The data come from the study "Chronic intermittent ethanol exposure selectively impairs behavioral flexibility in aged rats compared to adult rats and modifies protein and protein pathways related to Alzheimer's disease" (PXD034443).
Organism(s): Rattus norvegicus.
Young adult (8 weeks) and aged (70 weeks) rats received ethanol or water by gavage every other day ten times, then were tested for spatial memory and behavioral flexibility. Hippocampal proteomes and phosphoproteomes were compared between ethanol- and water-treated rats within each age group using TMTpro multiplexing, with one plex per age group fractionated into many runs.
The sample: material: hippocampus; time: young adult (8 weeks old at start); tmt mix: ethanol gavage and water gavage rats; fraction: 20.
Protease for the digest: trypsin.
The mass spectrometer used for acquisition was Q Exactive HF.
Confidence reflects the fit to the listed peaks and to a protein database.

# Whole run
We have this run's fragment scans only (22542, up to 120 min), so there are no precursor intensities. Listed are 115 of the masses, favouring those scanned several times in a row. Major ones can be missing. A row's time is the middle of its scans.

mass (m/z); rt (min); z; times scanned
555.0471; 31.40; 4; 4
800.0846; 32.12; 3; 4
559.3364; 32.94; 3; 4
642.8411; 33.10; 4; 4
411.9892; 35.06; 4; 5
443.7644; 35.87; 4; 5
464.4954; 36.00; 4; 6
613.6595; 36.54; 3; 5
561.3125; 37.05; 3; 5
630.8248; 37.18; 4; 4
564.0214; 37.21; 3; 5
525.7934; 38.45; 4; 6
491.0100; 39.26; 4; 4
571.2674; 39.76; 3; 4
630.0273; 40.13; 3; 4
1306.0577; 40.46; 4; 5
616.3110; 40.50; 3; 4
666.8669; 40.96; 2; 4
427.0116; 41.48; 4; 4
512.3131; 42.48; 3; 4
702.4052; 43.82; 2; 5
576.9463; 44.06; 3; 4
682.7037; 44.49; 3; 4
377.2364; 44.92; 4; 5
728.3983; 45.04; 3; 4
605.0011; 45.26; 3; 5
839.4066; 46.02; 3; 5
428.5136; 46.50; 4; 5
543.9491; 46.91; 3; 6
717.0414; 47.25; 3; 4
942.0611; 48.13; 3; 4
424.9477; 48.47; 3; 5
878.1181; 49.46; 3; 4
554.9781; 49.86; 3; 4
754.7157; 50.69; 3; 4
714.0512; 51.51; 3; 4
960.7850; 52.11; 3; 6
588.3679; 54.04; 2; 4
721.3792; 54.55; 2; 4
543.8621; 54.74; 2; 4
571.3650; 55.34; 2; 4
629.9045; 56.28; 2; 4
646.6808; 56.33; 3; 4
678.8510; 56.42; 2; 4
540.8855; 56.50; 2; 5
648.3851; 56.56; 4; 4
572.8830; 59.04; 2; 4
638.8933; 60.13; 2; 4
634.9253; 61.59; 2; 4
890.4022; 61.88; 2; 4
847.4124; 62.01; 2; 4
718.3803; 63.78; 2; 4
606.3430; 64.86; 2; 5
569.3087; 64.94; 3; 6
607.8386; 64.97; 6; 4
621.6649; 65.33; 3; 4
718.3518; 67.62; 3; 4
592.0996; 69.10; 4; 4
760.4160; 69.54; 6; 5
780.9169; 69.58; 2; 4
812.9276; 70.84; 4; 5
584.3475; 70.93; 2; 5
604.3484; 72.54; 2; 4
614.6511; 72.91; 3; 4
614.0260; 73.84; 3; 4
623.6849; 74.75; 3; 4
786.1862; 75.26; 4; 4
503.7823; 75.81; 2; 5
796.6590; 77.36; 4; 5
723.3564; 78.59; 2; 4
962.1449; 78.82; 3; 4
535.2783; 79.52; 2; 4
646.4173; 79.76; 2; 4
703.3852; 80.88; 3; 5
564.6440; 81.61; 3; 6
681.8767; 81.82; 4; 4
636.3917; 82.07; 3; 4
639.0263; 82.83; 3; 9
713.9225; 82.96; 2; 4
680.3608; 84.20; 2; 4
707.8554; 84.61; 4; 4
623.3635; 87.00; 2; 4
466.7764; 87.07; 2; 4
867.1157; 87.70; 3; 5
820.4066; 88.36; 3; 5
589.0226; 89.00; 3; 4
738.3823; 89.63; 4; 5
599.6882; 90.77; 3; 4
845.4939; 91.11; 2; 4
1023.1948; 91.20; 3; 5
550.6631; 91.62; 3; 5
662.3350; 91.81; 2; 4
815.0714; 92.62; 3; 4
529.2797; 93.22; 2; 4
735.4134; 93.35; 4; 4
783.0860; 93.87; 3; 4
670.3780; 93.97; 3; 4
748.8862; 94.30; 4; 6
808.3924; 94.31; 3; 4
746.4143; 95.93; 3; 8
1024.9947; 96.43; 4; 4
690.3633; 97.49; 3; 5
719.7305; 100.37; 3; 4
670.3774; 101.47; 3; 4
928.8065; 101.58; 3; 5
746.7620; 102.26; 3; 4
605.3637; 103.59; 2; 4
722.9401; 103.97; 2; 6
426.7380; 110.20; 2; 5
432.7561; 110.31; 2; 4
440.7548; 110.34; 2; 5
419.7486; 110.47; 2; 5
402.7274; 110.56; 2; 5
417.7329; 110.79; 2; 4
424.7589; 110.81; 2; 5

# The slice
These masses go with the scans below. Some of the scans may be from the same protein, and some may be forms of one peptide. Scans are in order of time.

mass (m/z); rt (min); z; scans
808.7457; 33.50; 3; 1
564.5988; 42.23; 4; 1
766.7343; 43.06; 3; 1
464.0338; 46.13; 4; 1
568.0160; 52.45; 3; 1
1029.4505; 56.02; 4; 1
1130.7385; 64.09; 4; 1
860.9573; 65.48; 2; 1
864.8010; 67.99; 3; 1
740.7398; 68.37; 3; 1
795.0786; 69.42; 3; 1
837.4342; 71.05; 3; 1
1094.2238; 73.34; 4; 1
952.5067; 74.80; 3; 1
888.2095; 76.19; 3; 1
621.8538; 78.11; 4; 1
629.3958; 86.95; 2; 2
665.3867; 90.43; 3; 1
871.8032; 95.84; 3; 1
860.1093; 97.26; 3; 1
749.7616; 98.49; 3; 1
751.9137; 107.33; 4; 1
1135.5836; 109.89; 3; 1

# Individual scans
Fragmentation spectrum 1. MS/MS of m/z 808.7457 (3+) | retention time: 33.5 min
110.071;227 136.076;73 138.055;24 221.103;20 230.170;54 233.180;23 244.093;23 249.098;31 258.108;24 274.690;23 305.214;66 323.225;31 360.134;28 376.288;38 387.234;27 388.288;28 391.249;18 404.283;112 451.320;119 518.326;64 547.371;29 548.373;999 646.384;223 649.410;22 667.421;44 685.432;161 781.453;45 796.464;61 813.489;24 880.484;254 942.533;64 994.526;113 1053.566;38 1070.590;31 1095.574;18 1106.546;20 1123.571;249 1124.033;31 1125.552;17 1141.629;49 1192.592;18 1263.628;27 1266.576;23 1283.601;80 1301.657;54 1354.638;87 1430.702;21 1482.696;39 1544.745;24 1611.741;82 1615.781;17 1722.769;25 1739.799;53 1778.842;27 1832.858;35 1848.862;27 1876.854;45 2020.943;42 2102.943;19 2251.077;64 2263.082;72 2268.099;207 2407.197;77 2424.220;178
Proposed peptides:
#1 (tmtpro)-VNQYANEC(cam)AQEQHPK(tmtpro) [very strong]
Interpreted peaks: imm H (110.07) | imm Y (136.08) | internal NE (244.09) | internal QE (258.11) | y2 2+ (274.69) | whole tag (305.21) | internal C(cam)AQ (360.13) | a1 (376.29) | b1 (404.28) | y1 (451.32) | b2 (518.33) | y2 (548.37) | b3 (646.38) | y3-H2O (667.42) | y3 (685.43) | y4-NH3 (796.46) | y4 (813.49) | b5 (880.48) | y5 (942.53) | b6 (994.53) | y6-NH3 (1053.57) | y6 (1070.59) | a7 (1095.57) | b7-NH3 (1106.55) | b7 (1123.57) | y7 (1141.63) | b8-NH3 (1266.58) | b8 (1283.60) | y8 (1301.66) | b9 (1354.64) | y9 (1430.70) | b10 (1482.70) | y10 (1544.75) | b11 (1611.74) | y11 (1615.78) | b12-NH3 (1722.77) | b12 (1739.80) | y12 (1778.84) | a13 (1848.86) | b13 (1876.85) | y14 (2020.94) | p (2424.22)

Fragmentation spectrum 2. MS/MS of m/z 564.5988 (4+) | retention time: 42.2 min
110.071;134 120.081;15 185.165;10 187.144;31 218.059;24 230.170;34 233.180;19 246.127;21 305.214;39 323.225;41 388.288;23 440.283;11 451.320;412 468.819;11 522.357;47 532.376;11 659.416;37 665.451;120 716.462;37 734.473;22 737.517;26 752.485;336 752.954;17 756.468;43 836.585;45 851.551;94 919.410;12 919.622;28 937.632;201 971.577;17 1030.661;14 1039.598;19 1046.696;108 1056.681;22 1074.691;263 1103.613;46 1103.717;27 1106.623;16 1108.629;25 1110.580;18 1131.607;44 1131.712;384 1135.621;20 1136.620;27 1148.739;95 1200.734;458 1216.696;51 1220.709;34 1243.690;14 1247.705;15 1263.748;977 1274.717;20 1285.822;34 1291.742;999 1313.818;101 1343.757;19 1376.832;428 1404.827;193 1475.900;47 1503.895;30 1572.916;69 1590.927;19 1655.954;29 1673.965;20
Proposed peptides:
#1 (tmtpro)-K(tmtpro)VTHGC(cam)IVSTIK(tmtpro) [very strong]
Interpreted peaks: imm H (110.07) | internal GC(cam) (218.06) | whole tag (305.21) | y1 (451.32) | y3 (665.45) | y4-H2O (734.47) | b1 (737.52) | y4 (752.49) | b2 (836.59) | y5 (851.55) | b3-H2O (919.62) | b3 (937.63) | a4 (1046.70) | b4-H2O (1056.68) | b4 (1074.69) | a5 (1103.72) | b5 (1131.71) | a6 (1263.75) | b6-NH3 (1274.72) | b6 (1291.74) | a7 (1376.83) | b7 (1404.83) | a8 (1475.90) | b8 (1503.90) | b9-H2O (1572.92) | b9 (1590.93) | b10-H2O (1673.97)

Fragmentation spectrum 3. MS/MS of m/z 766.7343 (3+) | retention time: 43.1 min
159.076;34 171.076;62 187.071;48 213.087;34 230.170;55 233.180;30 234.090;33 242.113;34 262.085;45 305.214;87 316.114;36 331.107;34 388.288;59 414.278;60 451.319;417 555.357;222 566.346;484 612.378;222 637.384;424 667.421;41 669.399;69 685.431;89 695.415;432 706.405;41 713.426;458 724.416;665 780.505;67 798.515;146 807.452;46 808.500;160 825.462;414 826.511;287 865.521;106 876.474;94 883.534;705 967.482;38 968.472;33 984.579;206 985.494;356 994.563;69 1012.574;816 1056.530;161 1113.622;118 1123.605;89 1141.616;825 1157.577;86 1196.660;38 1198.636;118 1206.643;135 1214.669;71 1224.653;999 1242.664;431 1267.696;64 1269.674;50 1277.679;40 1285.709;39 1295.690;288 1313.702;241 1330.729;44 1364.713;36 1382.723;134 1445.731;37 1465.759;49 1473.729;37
Proposed peptides:
#1 (tmtpro)-HLGTLGEETAC(cam)TSADK(tmtpro) [very strong]
Interpreted peaks: internal GT (159.08) | internal GE (187.07) | internal C(cam)T-CO (234.09) | internal C(cam)T (262.09) | whole tag (305.21) | internal GEE (316.11) | a1 (414.28) | y1 (451.32) | b2 (555.36) | y2 (566.35) | b3 (612.38) | y3 (637.38) | a4 (685.43) | b4-H2O (695.42) | y4-H2O (706.41) | b4 (713.43) | y4 (724.42) | a5 (798.52) | y5-H2O (807.45) | b5-H2O (808.50) | y5 (825.46) | b5 (826.51) | b6-H2O (865.52) | b6 (883.53) | y6-H2O (967.48) | y6-NH3 (968.47) | a7 (984.58) | y6 (985.49) | b7-H2O (994.56) | b7 (1012.57) | y7 (1056.53) | a8 (1113.62) | b8-H2O (1123.61) | b8 (1141.62) | y8 (1157.58) | a9 (1214.67) | b9-H2O (1224.65) | b9 (1242.66) | a10 (1285.71) | b10-H2O (1295.69) | b10 (1313.70) | a11 (1445.73) | b11 (1473.73)

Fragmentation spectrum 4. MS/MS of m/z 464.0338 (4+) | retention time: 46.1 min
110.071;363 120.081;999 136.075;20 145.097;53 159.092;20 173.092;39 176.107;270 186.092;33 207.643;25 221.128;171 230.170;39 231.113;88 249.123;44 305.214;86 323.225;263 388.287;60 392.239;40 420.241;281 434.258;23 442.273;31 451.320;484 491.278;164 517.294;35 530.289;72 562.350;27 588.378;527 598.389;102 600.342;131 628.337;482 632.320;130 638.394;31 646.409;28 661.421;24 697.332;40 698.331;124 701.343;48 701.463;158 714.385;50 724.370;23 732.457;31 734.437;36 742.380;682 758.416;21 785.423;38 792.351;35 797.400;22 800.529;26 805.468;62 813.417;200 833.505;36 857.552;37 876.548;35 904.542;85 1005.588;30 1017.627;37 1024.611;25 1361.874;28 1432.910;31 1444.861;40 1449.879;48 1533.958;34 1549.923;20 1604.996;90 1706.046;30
Proposed peptides:
#1 (tmtpro)-FTATASLGVIHK(tmtpro) [strong]
Interpreted peaks: imm H (110.07) | imm F (120.08) | whole tag (305.21) | y1 (451.32) | y2 (588.38) | y3 (701.46) | y4 (800.53) | y5 (857.55)

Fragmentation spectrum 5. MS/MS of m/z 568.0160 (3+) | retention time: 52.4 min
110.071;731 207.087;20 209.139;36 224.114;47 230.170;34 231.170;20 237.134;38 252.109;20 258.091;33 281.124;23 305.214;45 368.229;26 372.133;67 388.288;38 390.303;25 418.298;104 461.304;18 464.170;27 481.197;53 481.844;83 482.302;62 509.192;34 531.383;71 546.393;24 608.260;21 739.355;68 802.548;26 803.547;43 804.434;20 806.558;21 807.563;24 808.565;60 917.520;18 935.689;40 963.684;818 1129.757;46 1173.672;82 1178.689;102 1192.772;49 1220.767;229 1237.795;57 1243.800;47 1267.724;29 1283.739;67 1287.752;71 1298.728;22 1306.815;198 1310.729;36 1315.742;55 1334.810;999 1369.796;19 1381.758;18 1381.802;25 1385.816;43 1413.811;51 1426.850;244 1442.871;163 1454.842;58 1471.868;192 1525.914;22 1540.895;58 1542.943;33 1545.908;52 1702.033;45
Proposed peptides:
#1 (tmtpro)-IIK(tmtpro)PC(cam)NHVL [very strong]
Interpreted peaks: imm H (110.07) | internal HV-CO (209.14) | internal NH-CO (224.11) | y2 (231.17) | internal HV (237.13) | internal NH (252.11) | internal PC(cam) (258.09) | whole tag (305.21) | y3 (368.23) | internal PC(cam)N (372.13) | a1 (390.30) | b1 (418.30) | internal PC(cam)NH (509.19) | b2 (531.38) | internal IK(tmtpro) (546.39) | internal PC(cam)NHV (608.26) | y6 (739.36) | internal K(tmtpro)PC(cam)N (804.43) | a3 (935.69) | b3 (963.68) | a5 (1192.77) | b5 (1220.77) | y8-NH3 (1267.72) | a6 (1306.82) | b6 (1334.81) | b7-NH3 (1454.84) | b7 (1471.87) | p (1702.03)

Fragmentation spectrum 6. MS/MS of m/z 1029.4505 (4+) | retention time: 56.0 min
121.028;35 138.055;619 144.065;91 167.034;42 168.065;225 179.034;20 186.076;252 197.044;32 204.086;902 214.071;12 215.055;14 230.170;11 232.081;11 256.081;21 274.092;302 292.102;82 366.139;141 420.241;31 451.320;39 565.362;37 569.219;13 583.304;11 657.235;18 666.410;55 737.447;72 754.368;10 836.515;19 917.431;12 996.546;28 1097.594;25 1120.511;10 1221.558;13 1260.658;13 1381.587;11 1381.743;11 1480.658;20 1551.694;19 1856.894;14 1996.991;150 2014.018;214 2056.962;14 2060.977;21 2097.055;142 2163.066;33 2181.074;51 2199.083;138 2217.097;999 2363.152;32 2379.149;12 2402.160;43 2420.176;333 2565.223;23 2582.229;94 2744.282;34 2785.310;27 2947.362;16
Proposed peptides:
#1 (tmtpro)-DYGN(HexNAc5Hex4Fuc1NeuAc1)YTC(cam)VATNK(tmtpro) [strong]
Interpreted peaks: oxonium HexNAc fragment (138.06) | oxonium HexNAc fragment (144.07) | oxonium HexNAc-2H2O (168.07) | oxonium HexNAc-H2O (186.08) | oxonium HexNAc (204.09) | oxonium NeuAc-H2O (274.09) | oxonium NeuAc (292.10) | oxonium HexHexNAc (366.14) | b1 (420.24) | y1 (451.32) | y2 (565.36) | b2 (583.30) | oxonium HexHexNAcNeuAc (657.24) | y3 (666.41) | y4 (737.45) | b4 (754.37) | y5 (836.52) | b5 (917.43) | y6 (996.55) | y7 (1097.59) | y8 (1260.66) | Y0 (2014.02) | Y1 (2217.10) | Y1+Fuc (2363.15) | Y2 (2420.18) | Y3 (2582.23) | Y4 (2744.28)

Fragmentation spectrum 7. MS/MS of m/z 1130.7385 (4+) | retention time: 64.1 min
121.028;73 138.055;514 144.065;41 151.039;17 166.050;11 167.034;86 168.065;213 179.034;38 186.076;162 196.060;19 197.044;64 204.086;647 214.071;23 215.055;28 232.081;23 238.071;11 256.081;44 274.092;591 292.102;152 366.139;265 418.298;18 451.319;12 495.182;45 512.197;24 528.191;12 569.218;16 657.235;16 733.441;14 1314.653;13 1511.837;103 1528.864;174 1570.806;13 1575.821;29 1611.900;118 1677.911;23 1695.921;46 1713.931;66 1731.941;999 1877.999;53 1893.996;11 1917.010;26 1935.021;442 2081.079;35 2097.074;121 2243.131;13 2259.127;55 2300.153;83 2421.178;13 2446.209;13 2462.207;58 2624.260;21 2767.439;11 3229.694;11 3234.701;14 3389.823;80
Proposed peptides:
#1 (tmtpro)-LSVEC(cam)ANK(tmtpro), glycosylated (about 2991 Da of glycan, composition uncertain) [strong]
Interpreted peaks: oxonium HexNAc fragment (138.06) | oxonium HexNAc fragment (144.07) | oxonium HexNAc-2H2O (168.07) | oxonium HexNAc-H2O (186.08) | oxonium HexNAc (204.09) | oxonium NeuAc-H2O (274.09) | oxonium NeuAc (292.10) | oxonium HexHexNAc (366.14) | b1 (418.30) | y1 (451.32) | oxonium HexHexNAcFuc (512.20) | oxonium Hex2HexNAc (528.19) | oxonium HexHexNAcNeuAc (657.24) | b4 (733.44) | Y0 (1528.86) | Y1 (1731.94) | Y1+Fuc (1878.00) | Y2 (1935.02) | Y2+Fuc (2081.08) | Y3 (2097.07) | Y4 (2259.13) | Y5 (2421.18)

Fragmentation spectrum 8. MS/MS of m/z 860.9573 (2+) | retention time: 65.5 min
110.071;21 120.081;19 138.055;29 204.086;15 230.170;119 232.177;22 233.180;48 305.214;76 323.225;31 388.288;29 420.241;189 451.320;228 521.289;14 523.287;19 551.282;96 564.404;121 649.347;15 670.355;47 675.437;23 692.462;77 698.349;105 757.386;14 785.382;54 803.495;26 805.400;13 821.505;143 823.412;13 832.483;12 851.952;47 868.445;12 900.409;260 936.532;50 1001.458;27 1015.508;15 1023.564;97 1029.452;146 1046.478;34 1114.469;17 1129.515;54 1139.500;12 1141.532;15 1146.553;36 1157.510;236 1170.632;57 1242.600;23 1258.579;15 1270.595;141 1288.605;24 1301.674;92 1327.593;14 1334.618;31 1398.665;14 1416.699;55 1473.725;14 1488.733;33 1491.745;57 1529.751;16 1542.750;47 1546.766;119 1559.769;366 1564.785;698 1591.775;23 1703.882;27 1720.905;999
Proposed peptides:
#1 (tmtpro)-DMFSDEQLK(tmtpro) [very strong]
Interpreted peaks: imm F (120.08) | whole tag (305.21) | b1 (420.24) | y1 (451.32) | a2 (523.29) | b2 (551.28) | y2 (564.40) | a3 (670.36) | y3-NH3 (675.44) | y3 (692.46) | b3 (698.35) | a4 (757.39) | b4 (785.38) | y4-H2O (803.50) | y4 (821.51) | p-H2O 2+ (851.95) | b5 (900.41) | y5 (936.53) | a6 (1001.46) | y6 (1023.56) | b6 (1029.45) | a7 (1129.52) | b7-H2O (1139.50) | b7 (1157.51) | y7 (1170.63) | a8 (1242.60) | b8 (1270.60) | y8 (1301.67) | p (1720.91)

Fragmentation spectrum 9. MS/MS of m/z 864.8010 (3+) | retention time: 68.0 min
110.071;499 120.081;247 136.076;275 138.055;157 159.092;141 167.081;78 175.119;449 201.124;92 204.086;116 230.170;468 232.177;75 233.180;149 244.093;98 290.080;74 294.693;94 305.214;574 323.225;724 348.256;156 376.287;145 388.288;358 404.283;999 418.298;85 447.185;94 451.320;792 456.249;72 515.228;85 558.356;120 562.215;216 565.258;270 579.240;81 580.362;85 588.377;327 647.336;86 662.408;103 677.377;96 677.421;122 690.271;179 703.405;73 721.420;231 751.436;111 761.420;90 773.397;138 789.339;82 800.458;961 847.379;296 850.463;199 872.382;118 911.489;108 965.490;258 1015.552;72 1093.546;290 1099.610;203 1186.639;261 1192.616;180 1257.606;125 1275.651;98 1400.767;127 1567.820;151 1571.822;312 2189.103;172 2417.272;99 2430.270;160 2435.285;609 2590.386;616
Proposed peptides:
#1 (tmtpro)-VPGYEDQVTISGLEPDHK(tmtpro) [very strong]
Interpreted peaks: imm H (110.07) | imm Y (136.08) | internal VT (201.12) | internal DQ (244.09) | y2 2+ (294.69) | whole tag (305.21) | a1 (376.29) | b1 (404.28) | internal PGYE (447.19) | y1 (451.32) | y5-H2O 2+ (456.25) | b3 (558.36) | internal PGYED (562.22) | y2 (588.38) | internal PGYEDQ (690.27) | y3 (703.41) | b4 (721.42) | y4 (800.46) | b5 (850.46) | y5-H2O (911.49) | b6 (965.49) | b7 (1093.55) | y7 (1099.61) | y8 (1186.64) | b8 (1192.62) | b9-H2O (1275.65) | y10 (1400.77) | y17 (2189.10)

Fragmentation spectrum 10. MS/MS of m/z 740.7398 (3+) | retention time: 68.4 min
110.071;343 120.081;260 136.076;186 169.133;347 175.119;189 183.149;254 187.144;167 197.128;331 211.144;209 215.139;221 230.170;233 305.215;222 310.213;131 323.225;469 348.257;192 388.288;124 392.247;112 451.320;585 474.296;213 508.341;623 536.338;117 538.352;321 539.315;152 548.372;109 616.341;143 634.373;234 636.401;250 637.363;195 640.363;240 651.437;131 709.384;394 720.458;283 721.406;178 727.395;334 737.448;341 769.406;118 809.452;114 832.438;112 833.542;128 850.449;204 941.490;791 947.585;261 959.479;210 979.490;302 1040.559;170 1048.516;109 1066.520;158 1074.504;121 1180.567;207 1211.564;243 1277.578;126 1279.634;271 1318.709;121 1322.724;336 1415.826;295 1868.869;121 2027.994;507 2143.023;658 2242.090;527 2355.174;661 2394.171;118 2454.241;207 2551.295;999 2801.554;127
Proposed peptides:
#1 TLLTGEGGGESTGLPLTQGK(tmtpro) [strong]
Interpreted peaks: a2 (187.14) | b2-H2O (197.13) | b2 (215.14) | whole tag (305.22) | b3-H2O (310.21) | y1 (451.32) | y6 2+ (474.30) | y2 (508.34) | y3 (636.40) | y4 (737.45) | y6 (947.59)

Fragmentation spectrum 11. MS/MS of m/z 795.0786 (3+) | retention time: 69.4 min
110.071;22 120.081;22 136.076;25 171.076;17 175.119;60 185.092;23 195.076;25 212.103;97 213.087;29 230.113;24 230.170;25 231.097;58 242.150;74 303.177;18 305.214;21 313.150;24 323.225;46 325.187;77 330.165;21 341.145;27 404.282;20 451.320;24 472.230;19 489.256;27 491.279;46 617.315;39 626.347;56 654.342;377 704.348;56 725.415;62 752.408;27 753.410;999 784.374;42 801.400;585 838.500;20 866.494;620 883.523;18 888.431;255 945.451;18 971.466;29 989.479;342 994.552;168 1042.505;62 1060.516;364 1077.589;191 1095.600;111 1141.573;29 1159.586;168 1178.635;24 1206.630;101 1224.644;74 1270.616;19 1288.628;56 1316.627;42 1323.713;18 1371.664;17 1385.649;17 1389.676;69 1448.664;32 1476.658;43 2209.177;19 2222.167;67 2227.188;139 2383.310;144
Proposed peptides:
#1 (tmtpro)-EGYVLQTEVATSPSGAWQR [very strong]
Interpreted peaks: imm Y (136.08) | y1 (175.12) | internal SP (185.09) | internal QT-H2O (212.10) | internal TE-H2O (213.09) | internal QT (230.11) | internal TE (231.10) | internal LQ (242.15) | y2 (303.18) | whole tag (305.21) | internal PSGA (313.15) | internal TEV (330.17) | y3-NH3 (472.23) | y3 (489.26) | b2 (491.28) | y5 (617.32) | a3 (626.35) | b3 (654.34) | y6 (704.35) | a4 (725.42) | b4 (753.41) | y7-NH3 (784.37) | y7 (801.40) | a5 (838.50) | b5 (866.49) | y8 (888.43) | y9-H2O (971.47) | y9 (989.48) | b6 (994.55) | y10-H2O (1042.51) | y10 (1060.52) | b7-H2O (1077.59) | b7 (1095.60) | y11-H2O (1141.57) | y11 (1159.59) | b8-H2O (1206.63) | b8 (1224.64) | y12-H2O (1270.62) | y12 (1288.63) | b9 (1323.71) | y13-H2O (1371.66) | y13 (1389.68)

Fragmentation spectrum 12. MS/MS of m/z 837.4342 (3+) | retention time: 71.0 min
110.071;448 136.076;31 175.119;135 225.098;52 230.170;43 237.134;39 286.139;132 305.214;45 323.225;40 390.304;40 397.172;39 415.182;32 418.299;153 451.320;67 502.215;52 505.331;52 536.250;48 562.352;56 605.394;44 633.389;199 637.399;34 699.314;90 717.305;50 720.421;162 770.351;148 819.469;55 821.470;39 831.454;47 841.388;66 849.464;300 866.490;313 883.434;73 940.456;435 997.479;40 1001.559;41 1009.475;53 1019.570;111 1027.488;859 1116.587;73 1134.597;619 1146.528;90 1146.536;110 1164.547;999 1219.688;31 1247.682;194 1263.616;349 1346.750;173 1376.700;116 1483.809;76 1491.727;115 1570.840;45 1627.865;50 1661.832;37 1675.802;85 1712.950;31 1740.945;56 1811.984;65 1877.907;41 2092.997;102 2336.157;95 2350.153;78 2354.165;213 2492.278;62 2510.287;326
Proposed peptides:
#1 (tmtpro)-ISGASEK(ac)DIVHSGLAYTMER [strong]
Interpreted peaks: imm H (110.07) | imm Y (136.08) | y1 (175.12) | internal HS (225.10) | internal VH (237.13) | internal K(ac)D (286.14) | whole tag (305.21) | a1 (390.30) | internal EK(ac)D-H2O (397.17) | internal EK(ac)D (415.18) | b1 (418.30) | internal SEK(ac)D (502.22) | b2 (505.33) | y4 (536.25) | b3 (562.35) | a4 (605.39) | b4 (633.39) | y5 (699.31) | b5 (720.42) | y6 (770.35) | a6 (821.47) | b6-H2O (831.45) | b6 (849.46) | y7 (883.43) | y8 (940.46) | b7-H2O (1001.56) | y9-H2O (1009.48) | b7 (1019.57) | y9 (1027.49) | b8-H2O (1116.59) | b8 (1134.60) | y10-H2O (1146.54) | y10 (1164.55) | a9 (1219.69) | b9 (1247.68) | y11 (1263.62) | b10 (1346.75) | y12 (1376.70) | b11 (1483.81) | y13 (1491.73) | b12 (1570.84) | b13 (1627.87) | y14 (1661.83) | a14 (1712.95) | b14 (1740.95) | b15 (1811.98) | y16 (1877.91) | y19 (2093.00) | p (2510.29)

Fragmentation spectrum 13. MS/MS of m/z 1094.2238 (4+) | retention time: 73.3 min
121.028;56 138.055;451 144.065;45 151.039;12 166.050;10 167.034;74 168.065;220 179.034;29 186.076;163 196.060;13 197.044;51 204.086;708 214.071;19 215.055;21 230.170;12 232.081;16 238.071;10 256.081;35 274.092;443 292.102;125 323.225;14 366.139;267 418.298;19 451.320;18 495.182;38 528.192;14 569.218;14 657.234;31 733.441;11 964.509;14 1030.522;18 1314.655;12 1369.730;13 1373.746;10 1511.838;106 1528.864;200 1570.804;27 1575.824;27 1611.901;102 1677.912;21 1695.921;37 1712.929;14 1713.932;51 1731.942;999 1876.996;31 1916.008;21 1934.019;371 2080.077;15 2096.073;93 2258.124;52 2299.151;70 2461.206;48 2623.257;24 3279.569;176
Proposed peptides:
#1 (tmtpro)-LSVEC(cam)ANK(tmtpro) with an N-glycan of about 2845 Da, composition not settled [strong]
Interpreted peaks: oxonium HexNAc fragment (138.06) | oxonium HexNAc fragment (144.07) | oxonium HexNAc-2H2O (168.07) | oxonium HexNAc-H2O (186.08) | oxonium HexNAc (204.09) | oxonium NeuAc-H2O (274.09) | oxonium NeuAc (292.10) | oxonium HexHexNAc (366.14) | b1 (418.30) | y1 (451.32) | oxonium Hex2HexNAc (528.19) | oxonium HexHexNAcNeuAc (657.23) | b4 (733.44) | b6 (964.51) | Y0 (1528.86) | Y1 (1731.94)

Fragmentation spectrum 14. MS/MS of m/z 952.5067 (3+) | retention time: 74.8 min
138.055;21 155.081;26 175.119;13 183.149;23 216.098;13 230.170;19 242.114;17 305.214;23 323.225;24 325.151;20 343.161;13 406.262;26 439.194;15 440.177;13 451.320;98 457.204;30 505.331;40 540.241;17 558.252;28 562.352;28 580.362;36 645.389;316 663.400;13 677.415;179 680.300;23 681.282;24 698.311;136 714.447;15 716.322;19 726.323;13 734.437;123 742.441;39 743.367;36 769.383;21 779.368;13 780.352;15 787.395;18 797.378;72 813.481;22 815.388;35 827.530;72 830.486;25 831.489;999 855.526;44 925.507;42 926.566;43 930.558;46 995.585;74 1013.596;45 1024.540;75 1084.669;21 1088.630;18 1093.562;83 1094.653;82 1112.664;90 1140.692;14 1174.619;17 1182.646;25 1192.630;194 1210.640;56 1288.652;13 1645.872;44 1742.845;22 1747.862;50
Proposed peptides:
#1 (tmtpro)-TVGT(ph)PIASVPGSTNTGTVPGPEK(tmtpro) [very strong]
Interpreted peaks: internal PG (155.08) | internal TN (216.10) | internal PGS (242.11) | whole tag (305.21) | internal PGST (343.16) | b1 (406.26) | y1 (451.32) | internal PGSTN (457.20) | b2 (505.33) | internal PGSTNT (558.25) | b3 (562.35) | y2 (580.36) | b4-H3PO4 (645.39) | y3 (677.42) | y4 (734.44) | b5-H3PO4 (742.44) | b4 (743.37) | y5-H2O (813.48) | y5 (831.49) | b6-H3PO4 (855.53) | b7-H3PO4 (926.57) | y6 (930.56) | b8-H3PO4 (1013.60) | b7 (1024.54) | y8 (1088.63) | b8-H2O (1093.56) | b9-H3PO4 (1112.66) | a9 (1182.65) | b9-H2O (1192.63) | b9 (1210.64) | y14 (1645.87)

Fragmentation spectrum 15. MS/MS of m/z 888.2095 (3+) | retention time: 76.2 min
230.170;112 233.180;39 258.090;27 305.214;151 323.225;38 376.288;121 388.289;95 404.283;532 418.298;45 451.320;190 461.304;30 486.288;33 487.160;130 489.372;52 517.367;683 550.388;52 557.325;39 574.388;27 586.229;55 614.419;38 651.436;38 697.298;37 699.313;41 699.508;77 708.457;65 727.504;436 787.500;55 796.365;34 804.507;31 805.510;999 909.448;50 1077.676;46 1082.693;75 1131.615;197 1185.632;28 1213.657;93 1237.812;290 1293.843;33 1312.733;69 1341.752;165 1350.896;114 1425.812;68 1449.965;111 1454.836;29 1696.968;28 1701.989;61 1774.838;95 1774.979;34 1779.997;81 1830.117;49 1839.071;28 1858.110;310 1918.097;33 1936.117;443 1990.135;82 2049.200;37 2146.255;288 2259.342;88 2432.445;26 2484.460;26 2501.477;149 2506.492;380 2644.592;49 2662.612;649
Proposed peptides:
#1 (tmtpro)-VIPLPC(cam)NDVIK(tmtpro)PGTVK(tmtpro) [very strong]
Interpreted peaks: internal PC(cam) (258.09) | whole tag (305.21) | a1 (376.29) | b1 (404.28) | y1 (451.32) | internal PC(cam)ND (487.16) | a2 (489.37) | b2 (517.37) | y2 (550.39) | internal PC(cam)NDV (586.23) | b3 (614.42) | y3 (651.44) | internal PLPC(cam)ND (697.30) | internal PC(cam)NDVI (699.31) | a4 (699.51) | y4 (708.46) | b4 (727.50) | y5-H2O (787.50) | y5 (805.51) | b8 (1213.66) | y6 (1237.81) | b9 (1312.73) | y7 (1350.90) | b10 (1425.81) | y8 (1449.97) | a11 (1830.12) | y11 (1839.07) | b11 (1858.11) | y12-H2O (1918.10) | y12 (1936.12) | y13 (2049.20) | y14 (2146.26) | y15 (2259.34) | p (2662.61)

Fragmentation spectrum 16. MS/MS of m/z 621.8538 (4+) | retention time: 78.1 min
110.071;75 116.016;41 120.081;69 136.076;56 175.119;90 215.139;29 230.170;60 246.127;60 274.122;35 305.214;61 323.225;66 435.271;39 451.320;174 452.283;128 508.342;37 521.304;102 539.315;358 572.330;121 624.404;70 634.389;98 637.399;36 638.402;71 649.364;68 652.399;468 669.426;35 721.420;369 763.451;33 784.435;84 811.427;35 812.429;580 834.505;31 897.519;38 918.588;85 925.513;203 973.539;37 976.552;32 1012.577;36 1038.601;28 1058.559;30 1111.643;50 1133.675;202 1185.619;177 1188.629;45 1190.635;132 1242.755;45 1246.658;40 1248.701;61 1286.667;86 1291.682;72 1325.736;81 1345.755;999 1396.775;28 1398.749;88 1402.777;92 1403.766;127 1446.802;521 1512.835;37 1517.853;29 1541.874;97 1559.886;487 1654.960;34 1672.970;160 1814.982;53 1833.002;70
Proposed peptides:
#1 (tmtpro)-FSLC(cam)ILTPDK(tmtpro)EHFIR [very strong]
Interpreted peaks: imm H (110.07) | imm F (120.08) | y1 (175.12) | internal LT (215.14) | internal LC(cam)-CO (246.13) | internal LC(cam) (274.12) | whole tag (305.21) | y3 (435.27) | b1 (452.28) | b2-H2O (521.30) | b2 (539.32) | y4 (572.33) | a3 (624.40) | b3-H2O (634.39) | y13 3+ (649.36) | b3 (652.40) | a4 (784.44) | b4 (812.43) | a5 (897.52) | b5 (925.51) | y13 2+ (973.54) | b6 (1038.60) | internal PDK(tmtpro)EHF (1058.56) | y6 (1133.68) | y7 (1248.70) | y8 (1345.76) | y9 (1446.80) | y10-H2O (1541.87) | y10 (1559.89) | y11-H2O (1654.96) | y11 (1672.97) | y12-H2O (1814.98) | y12 (1833.00)

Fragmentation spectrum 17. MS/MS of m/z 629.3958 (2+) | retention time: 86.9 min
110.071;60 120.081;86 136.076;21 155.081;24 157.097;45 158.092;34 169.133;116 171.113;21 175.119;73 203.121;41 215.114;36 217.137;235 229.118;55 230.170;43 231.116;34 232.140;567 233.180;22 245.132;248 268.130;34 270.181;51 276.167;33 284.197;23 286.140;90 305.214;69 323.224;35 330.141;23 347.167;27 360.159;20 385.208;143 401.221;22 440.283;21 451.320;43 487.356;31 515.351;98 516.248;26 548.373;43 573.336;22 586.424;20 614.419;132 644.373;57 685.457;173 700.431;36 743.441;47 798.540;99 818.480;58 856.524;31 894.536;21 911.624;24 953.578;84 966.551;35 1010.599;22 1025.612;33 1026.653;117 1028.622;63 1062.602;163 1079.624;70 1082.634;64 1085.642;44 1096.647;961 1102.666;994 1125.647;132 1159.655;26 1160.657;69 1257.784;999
Proposed peptides:
#1 (tmtpro)-PLVALLDGR [very strong]
Interpreted peaks: y1-NH3 (158.09) | y1 (175.12) | y2-NH3 (215.11) | y2 (232.14) | internal LVA (284.20) | internal LDG (286.14) | whole tag (305.21) | y3-NH3 (330.14) | y3 (347.17) | a2 (487.36) | b2 (515.35) | y5 (573.34) | a3 (586.42) | b3 (614.42) | y6 (644.37) | b4 (685.46) | y7 (743.44) | b5 (798.54) | y8 (856.52) | b6 (911.62) | b7 (1026.65) | p (1257.78)

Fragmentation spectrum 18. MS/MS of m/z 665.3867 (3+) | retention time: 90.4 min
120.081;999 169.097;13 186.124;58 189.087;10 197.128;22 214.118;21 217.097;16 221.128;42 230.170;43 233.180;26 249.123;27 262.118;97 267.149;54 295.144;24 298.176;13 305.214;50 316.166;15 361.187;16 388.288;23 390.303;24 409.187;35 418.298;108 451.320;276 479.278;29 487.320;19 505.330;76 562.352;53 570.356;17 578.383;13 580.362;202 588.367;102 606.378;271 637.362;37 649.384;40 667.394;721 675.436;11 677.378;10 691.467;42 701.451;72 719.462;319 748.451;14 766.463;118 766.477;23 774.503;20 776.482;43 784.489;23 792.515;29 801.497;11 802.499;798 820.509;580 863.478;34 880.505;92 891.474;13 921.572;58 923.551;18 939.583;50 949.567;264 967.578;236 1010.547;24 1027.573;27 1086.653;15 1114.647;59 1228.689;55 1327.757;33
Proposed peptides:
#1 (tmtpro)-ISTLTFFNVSEK(tmtpro) [very strong]
Interpreted peaks: imm F (120.08) | internal NV-CO (186.12) | internal ST (189.09) | internal NV (214.12) | internal TF-CO (221.13) | internal TF (249.12) | internal FN (262.12) | internal FF-CO (267.15) | internal FF (295.14) | whole tag (305.21) | internal FNV (361.19) | a1 (390.30) | internal FFN (409.19) | b1 (418.30) | y1 (451.32) | b2-H2O (487.32) | b2 (505.33) | y2-H2O (562.35) | a3 (578.38) | y2 (580.36) | b3-H2O (588.37) | b3 (606.38) | y3-H2O (649.38) | y3 (667.39) | a4 (691.47) | b4-H2O (701.45) | b4 (719.46) | y4-H2O (748.45) | y4 (766.46) | a5 (792.52) | b5-H2O (802.50) | b5 (820.51) | y5-NH3 (863.48) | y5 (880.51) | a6 (939.58) | b6-H2O (949.57) | b6 (967.58) | y6-NH3 (1010.55) | y6 (1027.57) | a7 (1086.65) | b7 (1114.65) | b8 (1228.69) | b9 (1327.76)

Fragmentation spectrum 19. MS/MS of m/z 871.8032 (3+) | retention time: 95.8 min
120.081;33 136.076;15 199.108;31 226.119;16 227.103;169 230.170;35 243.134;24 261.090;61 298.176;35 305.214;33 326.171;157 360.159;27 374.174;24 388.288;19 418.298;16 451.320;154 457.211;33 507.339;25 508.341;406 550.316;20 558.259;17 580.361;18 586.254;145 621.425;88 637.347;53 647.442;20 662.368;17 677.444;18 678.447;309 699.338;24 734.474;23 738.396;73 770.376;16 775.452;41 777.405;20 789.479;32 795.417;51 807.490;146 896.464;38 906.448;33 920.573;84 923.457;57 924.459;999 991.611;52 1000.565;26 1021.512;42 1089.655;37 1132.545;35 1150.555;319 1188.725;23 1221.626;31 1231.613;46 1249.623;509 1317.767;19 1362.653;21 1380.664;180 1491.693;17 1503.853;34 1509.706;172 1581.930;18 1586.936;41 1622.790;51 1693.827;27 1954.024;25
Proposed peptides:
#1 (tmtpro)-GSTSTGEPEVMELALEGLGK(tmtpro) [very strong]
Interpreted peaks: internal EP-CO (199.11) | internal EP (227.10) | internal EL (243.13) | internal ME (261.09) | whole tag (305.21) | internal PEV (326.17) | internal EVM (360.16) | internal MEL (374.17) | y1 (451.32) | internal PEVM (457.21) | y2 (508.34) | b3 (550.32) | internal PEVME (586.25) | y3 (621.43) | b4 (637.35) | y4 (678.45) | internal PEVMEL (699.34) | b5 (738.40) | b6-H2O (777.41) | y5-H2O (789.48) | b6 (795.42) | y5 (807.49) | a7 (896.46) | b7-H2O (906.45) | y6 (920.57) | b7 (924.46) | y7 (991.61) | b8 (1021.51) | b9-H2O (1132.55) | b9 (1150.56) | a10 (1221.63) | b10-H2O (1231.61) | b10 (1249.62) | b11-H2O (1362.65) | b11 (1380.66) | b12-H2O (1491.69) | b12 (1509.71) | b13 (1622.79) | b14 (1693.83)

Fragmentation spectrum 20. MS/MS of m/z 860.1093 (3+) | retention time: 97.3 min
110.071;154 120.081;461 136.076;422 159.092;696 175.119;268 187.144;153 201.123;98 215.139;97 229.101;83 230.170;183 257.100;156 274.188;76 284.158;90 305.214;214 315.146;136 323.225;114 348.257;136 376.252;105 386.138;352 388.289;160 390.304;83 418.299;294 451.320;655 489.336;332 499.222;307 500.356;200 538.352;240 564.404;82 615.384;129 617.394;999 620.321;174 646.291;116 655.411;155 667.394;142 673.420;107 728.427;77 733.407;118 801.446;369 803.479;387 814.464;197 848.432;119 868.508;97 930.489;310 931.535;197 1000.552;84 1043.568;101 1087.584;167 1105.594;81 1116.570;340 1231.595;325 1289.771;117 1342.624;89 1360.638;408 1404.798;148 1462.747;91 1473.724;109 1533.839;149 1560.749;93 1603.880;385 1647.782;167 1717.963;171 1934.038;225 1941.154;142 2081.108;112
Proposed peptides:
#1 (tmtpro)-IAQWQSSIEDWEGEDLLVR [very strong]
Interpreted peaks: imm W (159.09) | y1 (175.12) | internal SI (201.12) | y2 (274.19) | whole tag (305.21) | internal QW (315.15) | a1 (390.30) | b1 (418.30) | b2 (489.34) | y4 (500.36) | y5 (615.38) | b3 (617.39) | y7 (801.45) | b4 (803.48) | y8 (930.49) | b5 (931.54) | b6-H2O (1000.55) | b7-H2O (1087.58) | b7 (1105.59) | y9 (1116.57) | y10 (1231.60) | y11-H2O (1342.62) | y11 (1360.64) | b10 (1462.75) | y12 (1473.72) | y13 (1560.75) | y14 (1647.78)

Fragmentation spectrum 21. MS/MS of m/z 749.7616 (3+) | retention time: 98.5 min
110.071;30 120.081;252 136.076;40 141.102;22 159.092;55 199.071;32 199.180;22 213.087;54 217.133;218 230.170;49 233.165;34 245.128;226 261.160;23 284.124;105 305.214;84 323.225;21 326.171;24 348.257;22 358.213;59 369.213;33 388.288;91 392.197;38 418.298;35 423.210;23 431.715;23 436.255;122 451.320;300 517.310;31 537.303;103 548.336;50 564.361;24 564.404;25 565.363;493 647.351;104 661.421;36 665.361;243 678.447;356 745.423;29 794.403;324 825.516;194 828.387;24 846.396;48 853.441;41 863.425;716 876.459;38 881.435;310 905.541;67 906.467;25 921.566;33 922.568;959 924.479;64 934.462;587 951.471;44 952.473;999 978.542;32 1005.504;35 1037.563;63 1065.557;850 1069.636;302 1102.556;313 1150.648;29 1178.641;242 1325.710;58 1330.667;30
Proposed peptides:
#1 (tmtpro)-MTQESALIFPFLNK(tmtpro) [very strong]
Interpreted peaks: imm F (120.08) | internal FP-CO (217.13) | internal IF-CO (233.17) | internal FP (245.13) | internal IF (261.16) | whole tag (305.21) | internal IFP (358.21) | internal FPF (392.20) | b1 (436.26) | y1 (451.32) | b2 (537.30) | y2-NH3 (548.34) | y2 (565.36) | b3-H2O (647.35) | y3-NH3 (661.42) | b3 (665.36) | y3 (678.45) | b4 (794.40) | y4 (825.52) | a5 (853.44) | b5-H2O (863.43) | b5 (881.44) | y5-NH3 (905.54) | y5 (922.57) | a6 (924.48) | b6-H2O (934.46) | b6 (952.47) | a7 (1037.56) | b7 (1065.56) | y6 (1069.64) | a8 (1150.65) | b8 (1178.64) | b9 (1325.71)

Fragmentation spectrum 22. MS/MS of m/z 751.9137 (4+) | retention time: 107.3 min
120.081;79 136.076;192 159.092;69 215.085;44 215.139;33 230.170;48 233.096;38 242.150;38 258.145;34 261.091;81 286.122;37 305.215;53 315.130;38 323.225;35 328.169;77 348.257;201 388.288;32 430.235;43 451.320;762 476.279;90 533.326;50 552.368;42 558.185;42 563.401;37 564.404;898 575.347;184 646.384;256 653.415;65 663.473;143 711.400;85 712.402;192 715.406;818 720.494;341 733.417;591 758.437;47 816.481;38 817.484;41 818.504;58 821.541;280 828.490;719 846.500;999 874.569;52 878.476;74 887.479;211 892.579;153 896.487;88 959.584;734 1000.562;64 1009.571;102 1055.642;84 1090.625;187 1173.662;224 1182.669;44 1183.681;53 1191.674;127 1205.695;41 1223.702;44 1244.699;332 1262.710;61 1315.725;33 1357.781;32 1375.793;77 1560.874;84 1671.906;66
Proposed peptides:
#1 (tmtpro)-GNVASLIMTALQGEMEYATGVLK(tmtpro) [very strong]
Interpreted peaks: imm Y (136.08) | internal MT-H2O (215.09) | internal MT (233.10) | internal LQ (242.15) | internal VAS (258.15) | internal EM (261.09) | whole tag (305.22) | internal QGE (315.13) | y1 (451.32) | b2 (476.28) | y2 (564.40) | b3 (575.35) | b4 (646.38) | y3 (663.47) | b5-H2O (715.41) | y4 (720.49) | b5 (733.42) | a6 (818.50) | y5 (821.54) | b6-H2O (828.49) | b6 (846.50) | y6-H2O (874.57) | y6 (892.58) | b7 (959.58) | y7 (1055.64) | b8 (1090.63) | b9-H2O (1173.66) | b9 (1191.67) | b10-H2O (1244.70) | b10 (1262.71) | y9 (1315.73) | b11-H2O (1357.78) | b11 (1375.79) | b13 (1560.87) | b14-H2O (1671.91)

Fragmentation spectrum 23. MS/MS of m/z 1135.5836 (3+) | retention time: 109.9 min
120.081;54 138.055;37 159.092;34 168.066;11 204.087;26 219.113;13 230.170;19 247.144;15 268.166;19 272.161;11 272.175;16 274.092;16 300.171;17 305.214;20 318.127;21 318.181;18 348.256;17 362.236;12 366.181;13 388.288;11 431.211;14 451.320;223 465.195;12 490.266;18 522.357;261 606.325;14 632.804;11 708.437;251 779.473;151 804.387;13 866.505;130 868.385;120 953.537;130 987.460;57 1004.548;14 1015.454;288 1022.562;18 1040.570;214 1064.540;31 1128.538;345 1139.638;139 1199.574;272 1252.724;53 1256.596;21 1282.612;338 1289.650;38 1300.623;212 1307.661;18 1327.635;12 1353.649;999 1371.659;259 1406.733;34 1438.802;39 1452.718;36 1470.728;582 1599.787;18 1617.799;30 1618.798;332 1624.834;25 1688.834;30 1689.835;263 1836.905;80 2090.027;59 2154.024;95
Proposed peptides:
#1 (tmtpro)-GPM(ox)M(ox)DFLATAVFAFMWLVSSSAWAK(tmtpro) [very strong]
Interpreted peaks: imm F (120.08) | imm W (159.09) | internal FA (219.11) | internal VF (247.14) | internal TAV (272.16) | internal WL-CO (272.18) | internal WL (300.17) | whole tag (305.21) | internal MW (318.13) | internal AVF (318.18) | b1 (362.24) | internal FAF (366.18) | internal MWL (431.21) | y1 (451.32) | internal FMW (465.20) | y2 (522.36) | b3 (606.33) | y3 (708.44) | y4 (779.47) | b5-CH4SO (804.39) | y5 (866.51) | b5 (868.39) | y6 (953.54) | a6 (987.46) | b6 (1015.45) | y7-H2O (1022.56) | y7 (1040.57) | b7-CH4SO (1064.54) | b7 (1128.54) | y8 (1139.64) | b8 (1199.57) | y9 (1252.72) | b9-H2O (1282.61) | b9 (1300.62) | b10-CH4SO (1307.66) | b10-H2O (1353.65) | b10 (1371.66) | b11-CH4SO (1406.73) | y10 (1438.80) | b11-H2O (1452.72) | b11 (1470.73) | b12-H2O (1599.79) | b12 (1617.80) | b13-CH4SO (1624.83) | b13 (1688.83)

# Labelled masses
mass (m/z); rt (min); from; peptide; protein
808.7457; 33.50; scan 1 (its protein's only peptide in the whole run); (tmtpro)-VNQYANEC(cam)AQEQHPK(tmtpro); Spta1 (rests on one peptide)
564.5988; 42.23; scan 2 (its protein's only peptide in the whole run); (tmtpro)-K(tmtpro)VTHGC(cam)IVSTIK(tmtpro); Slmap (rests on one peptide)
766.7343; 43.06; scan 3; (tmtpro)-HLGTLGEETAC(cam)TSADK(tmtpro); Mprip
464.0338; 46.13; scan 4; (tmtpro)-FTATASLGVIHK(tmtpro); Psmd1
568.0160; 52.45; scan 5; (tmtpro)-IIK(tmtpro)PC(cam)NHVL; Glud1
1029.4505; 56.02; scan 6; (tmtpro)-DYGN(HexNAc5Hex4Fuc1NeuAc1)YTC(cam)VATNK(tmtpro); Opcml
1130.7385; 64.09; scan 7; (tmtpro)-LSVEC(cam)ANK(tmtpro), glycosylated (about 2991 Da of glycan, composition uncertain); Syp
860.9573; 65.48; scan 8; (tmtpro)-DMFSDEQLK(tmtpro); Arhgef9
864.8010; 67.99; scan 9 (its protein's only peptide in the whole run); (tmtpro)-VPGYEDQVTISGLEPDHK(tmtpro); Tnxb (rests on one peptide)
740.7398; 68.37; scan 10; TLLTGEGGGESTGLPLTQGK(tmtpro); Mprip
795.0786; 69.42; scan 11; (tmtpro)-EGYVLQTEVATSPSGAWQR; Mprip
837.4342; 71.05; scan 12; (tmtpro)-ISGASEK(ac)DIVHSGLAYTMER; Glud1
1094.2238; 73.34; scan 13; (tmtpro)-LSVEC(cam)ANK(tmtpro) plus an N-glycan near 2845 Da; its composition is open; Syp
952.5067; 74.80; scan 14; (tmtpro)-TVGT(ph)PIASVPGSTNTGTVPGPEK(tmtpro); Psmd1
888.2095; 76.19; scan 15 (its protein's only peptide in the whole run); (tmtpro)-VIPLPC(cam)NDVIK(tmtpro)PGTVK(tmtpro); Dnajb5 (rests on one peptide)
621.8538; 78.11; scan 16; (tmtpro)-FSLC(cam)ILTPDK(tmtpro)EHFIR; Mprip
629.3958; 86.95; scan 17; (tmtpro)-PLVALLDGR; Ctbp1 (or a close relative)
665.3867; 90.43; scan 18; (tmtpro)-ISTLTFFNVSEK(tmtpro); Opcml
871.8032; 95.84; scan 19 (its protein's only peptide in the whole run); (tmtpro)-GSTSTGEPEVMELALEGLGK(tmtpro); Nol6 (rests on one peptide)
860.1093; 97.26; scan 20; (tmtpro)-IAQWQSSIEDWEGEDLLVR; a variant or close relative of Arhgef9
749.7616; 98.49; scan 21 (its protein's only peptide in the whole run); (tmtpro)-MTQESALIFPFLNK(tmtpro); Cadm3 (rests on one peptide)
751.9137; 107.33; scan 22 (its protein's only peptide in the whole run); (tmtpro)-GNVASLIMTALQGEMEYATGVLK(tmtpro); Plxna1 (rests on one peptide)
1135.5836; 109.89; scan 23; (tmtpro)-GPM(ox)M(ox)DFLATAVFAFMWLVSSSAWAK(tmtpro); Syp

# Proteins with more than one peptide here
- Scans 3, 10, 11 and 16: 4 peptides of Myosin phosphatase Rho interacting protein (Mprip, A0A0G2JUR5). These scans cover residues 117-131, 838-856, 1640-1655 and 2268-2287 of its 2428 residues.
- Scans 4 and 14: 2 peptides of 26S proteasome non-ATPase regulatory subunit 1 (Psmd1, O88761). These scans cover residues 270-292 and 402-413 of its 953 residues.
- Scans 5 and 12: 2 peptides of Glutamate dehydrogenase 1, mitochondrial (Glud1, P10860). These scans cover residues 108-116 and 497-516 of its 558 residues.
- Scans 6 and 18: 2 peptides of Opioid-binding protein/cell adhesion molecule (Opcml, P32736). These scans cover residues 278-301 of its 345 residues.
- Scans 7, 13 and 23: 2 peptides of Synaptophysin (Syp, P07825). These scans cover residues 47-54 and 133-157 of its 307 residues.
- Scans 8 and 20: 2 peptides of Rho guanine nucleotide exchange factor 9 (Arhgef9, Q9QX73) or of its close relatives.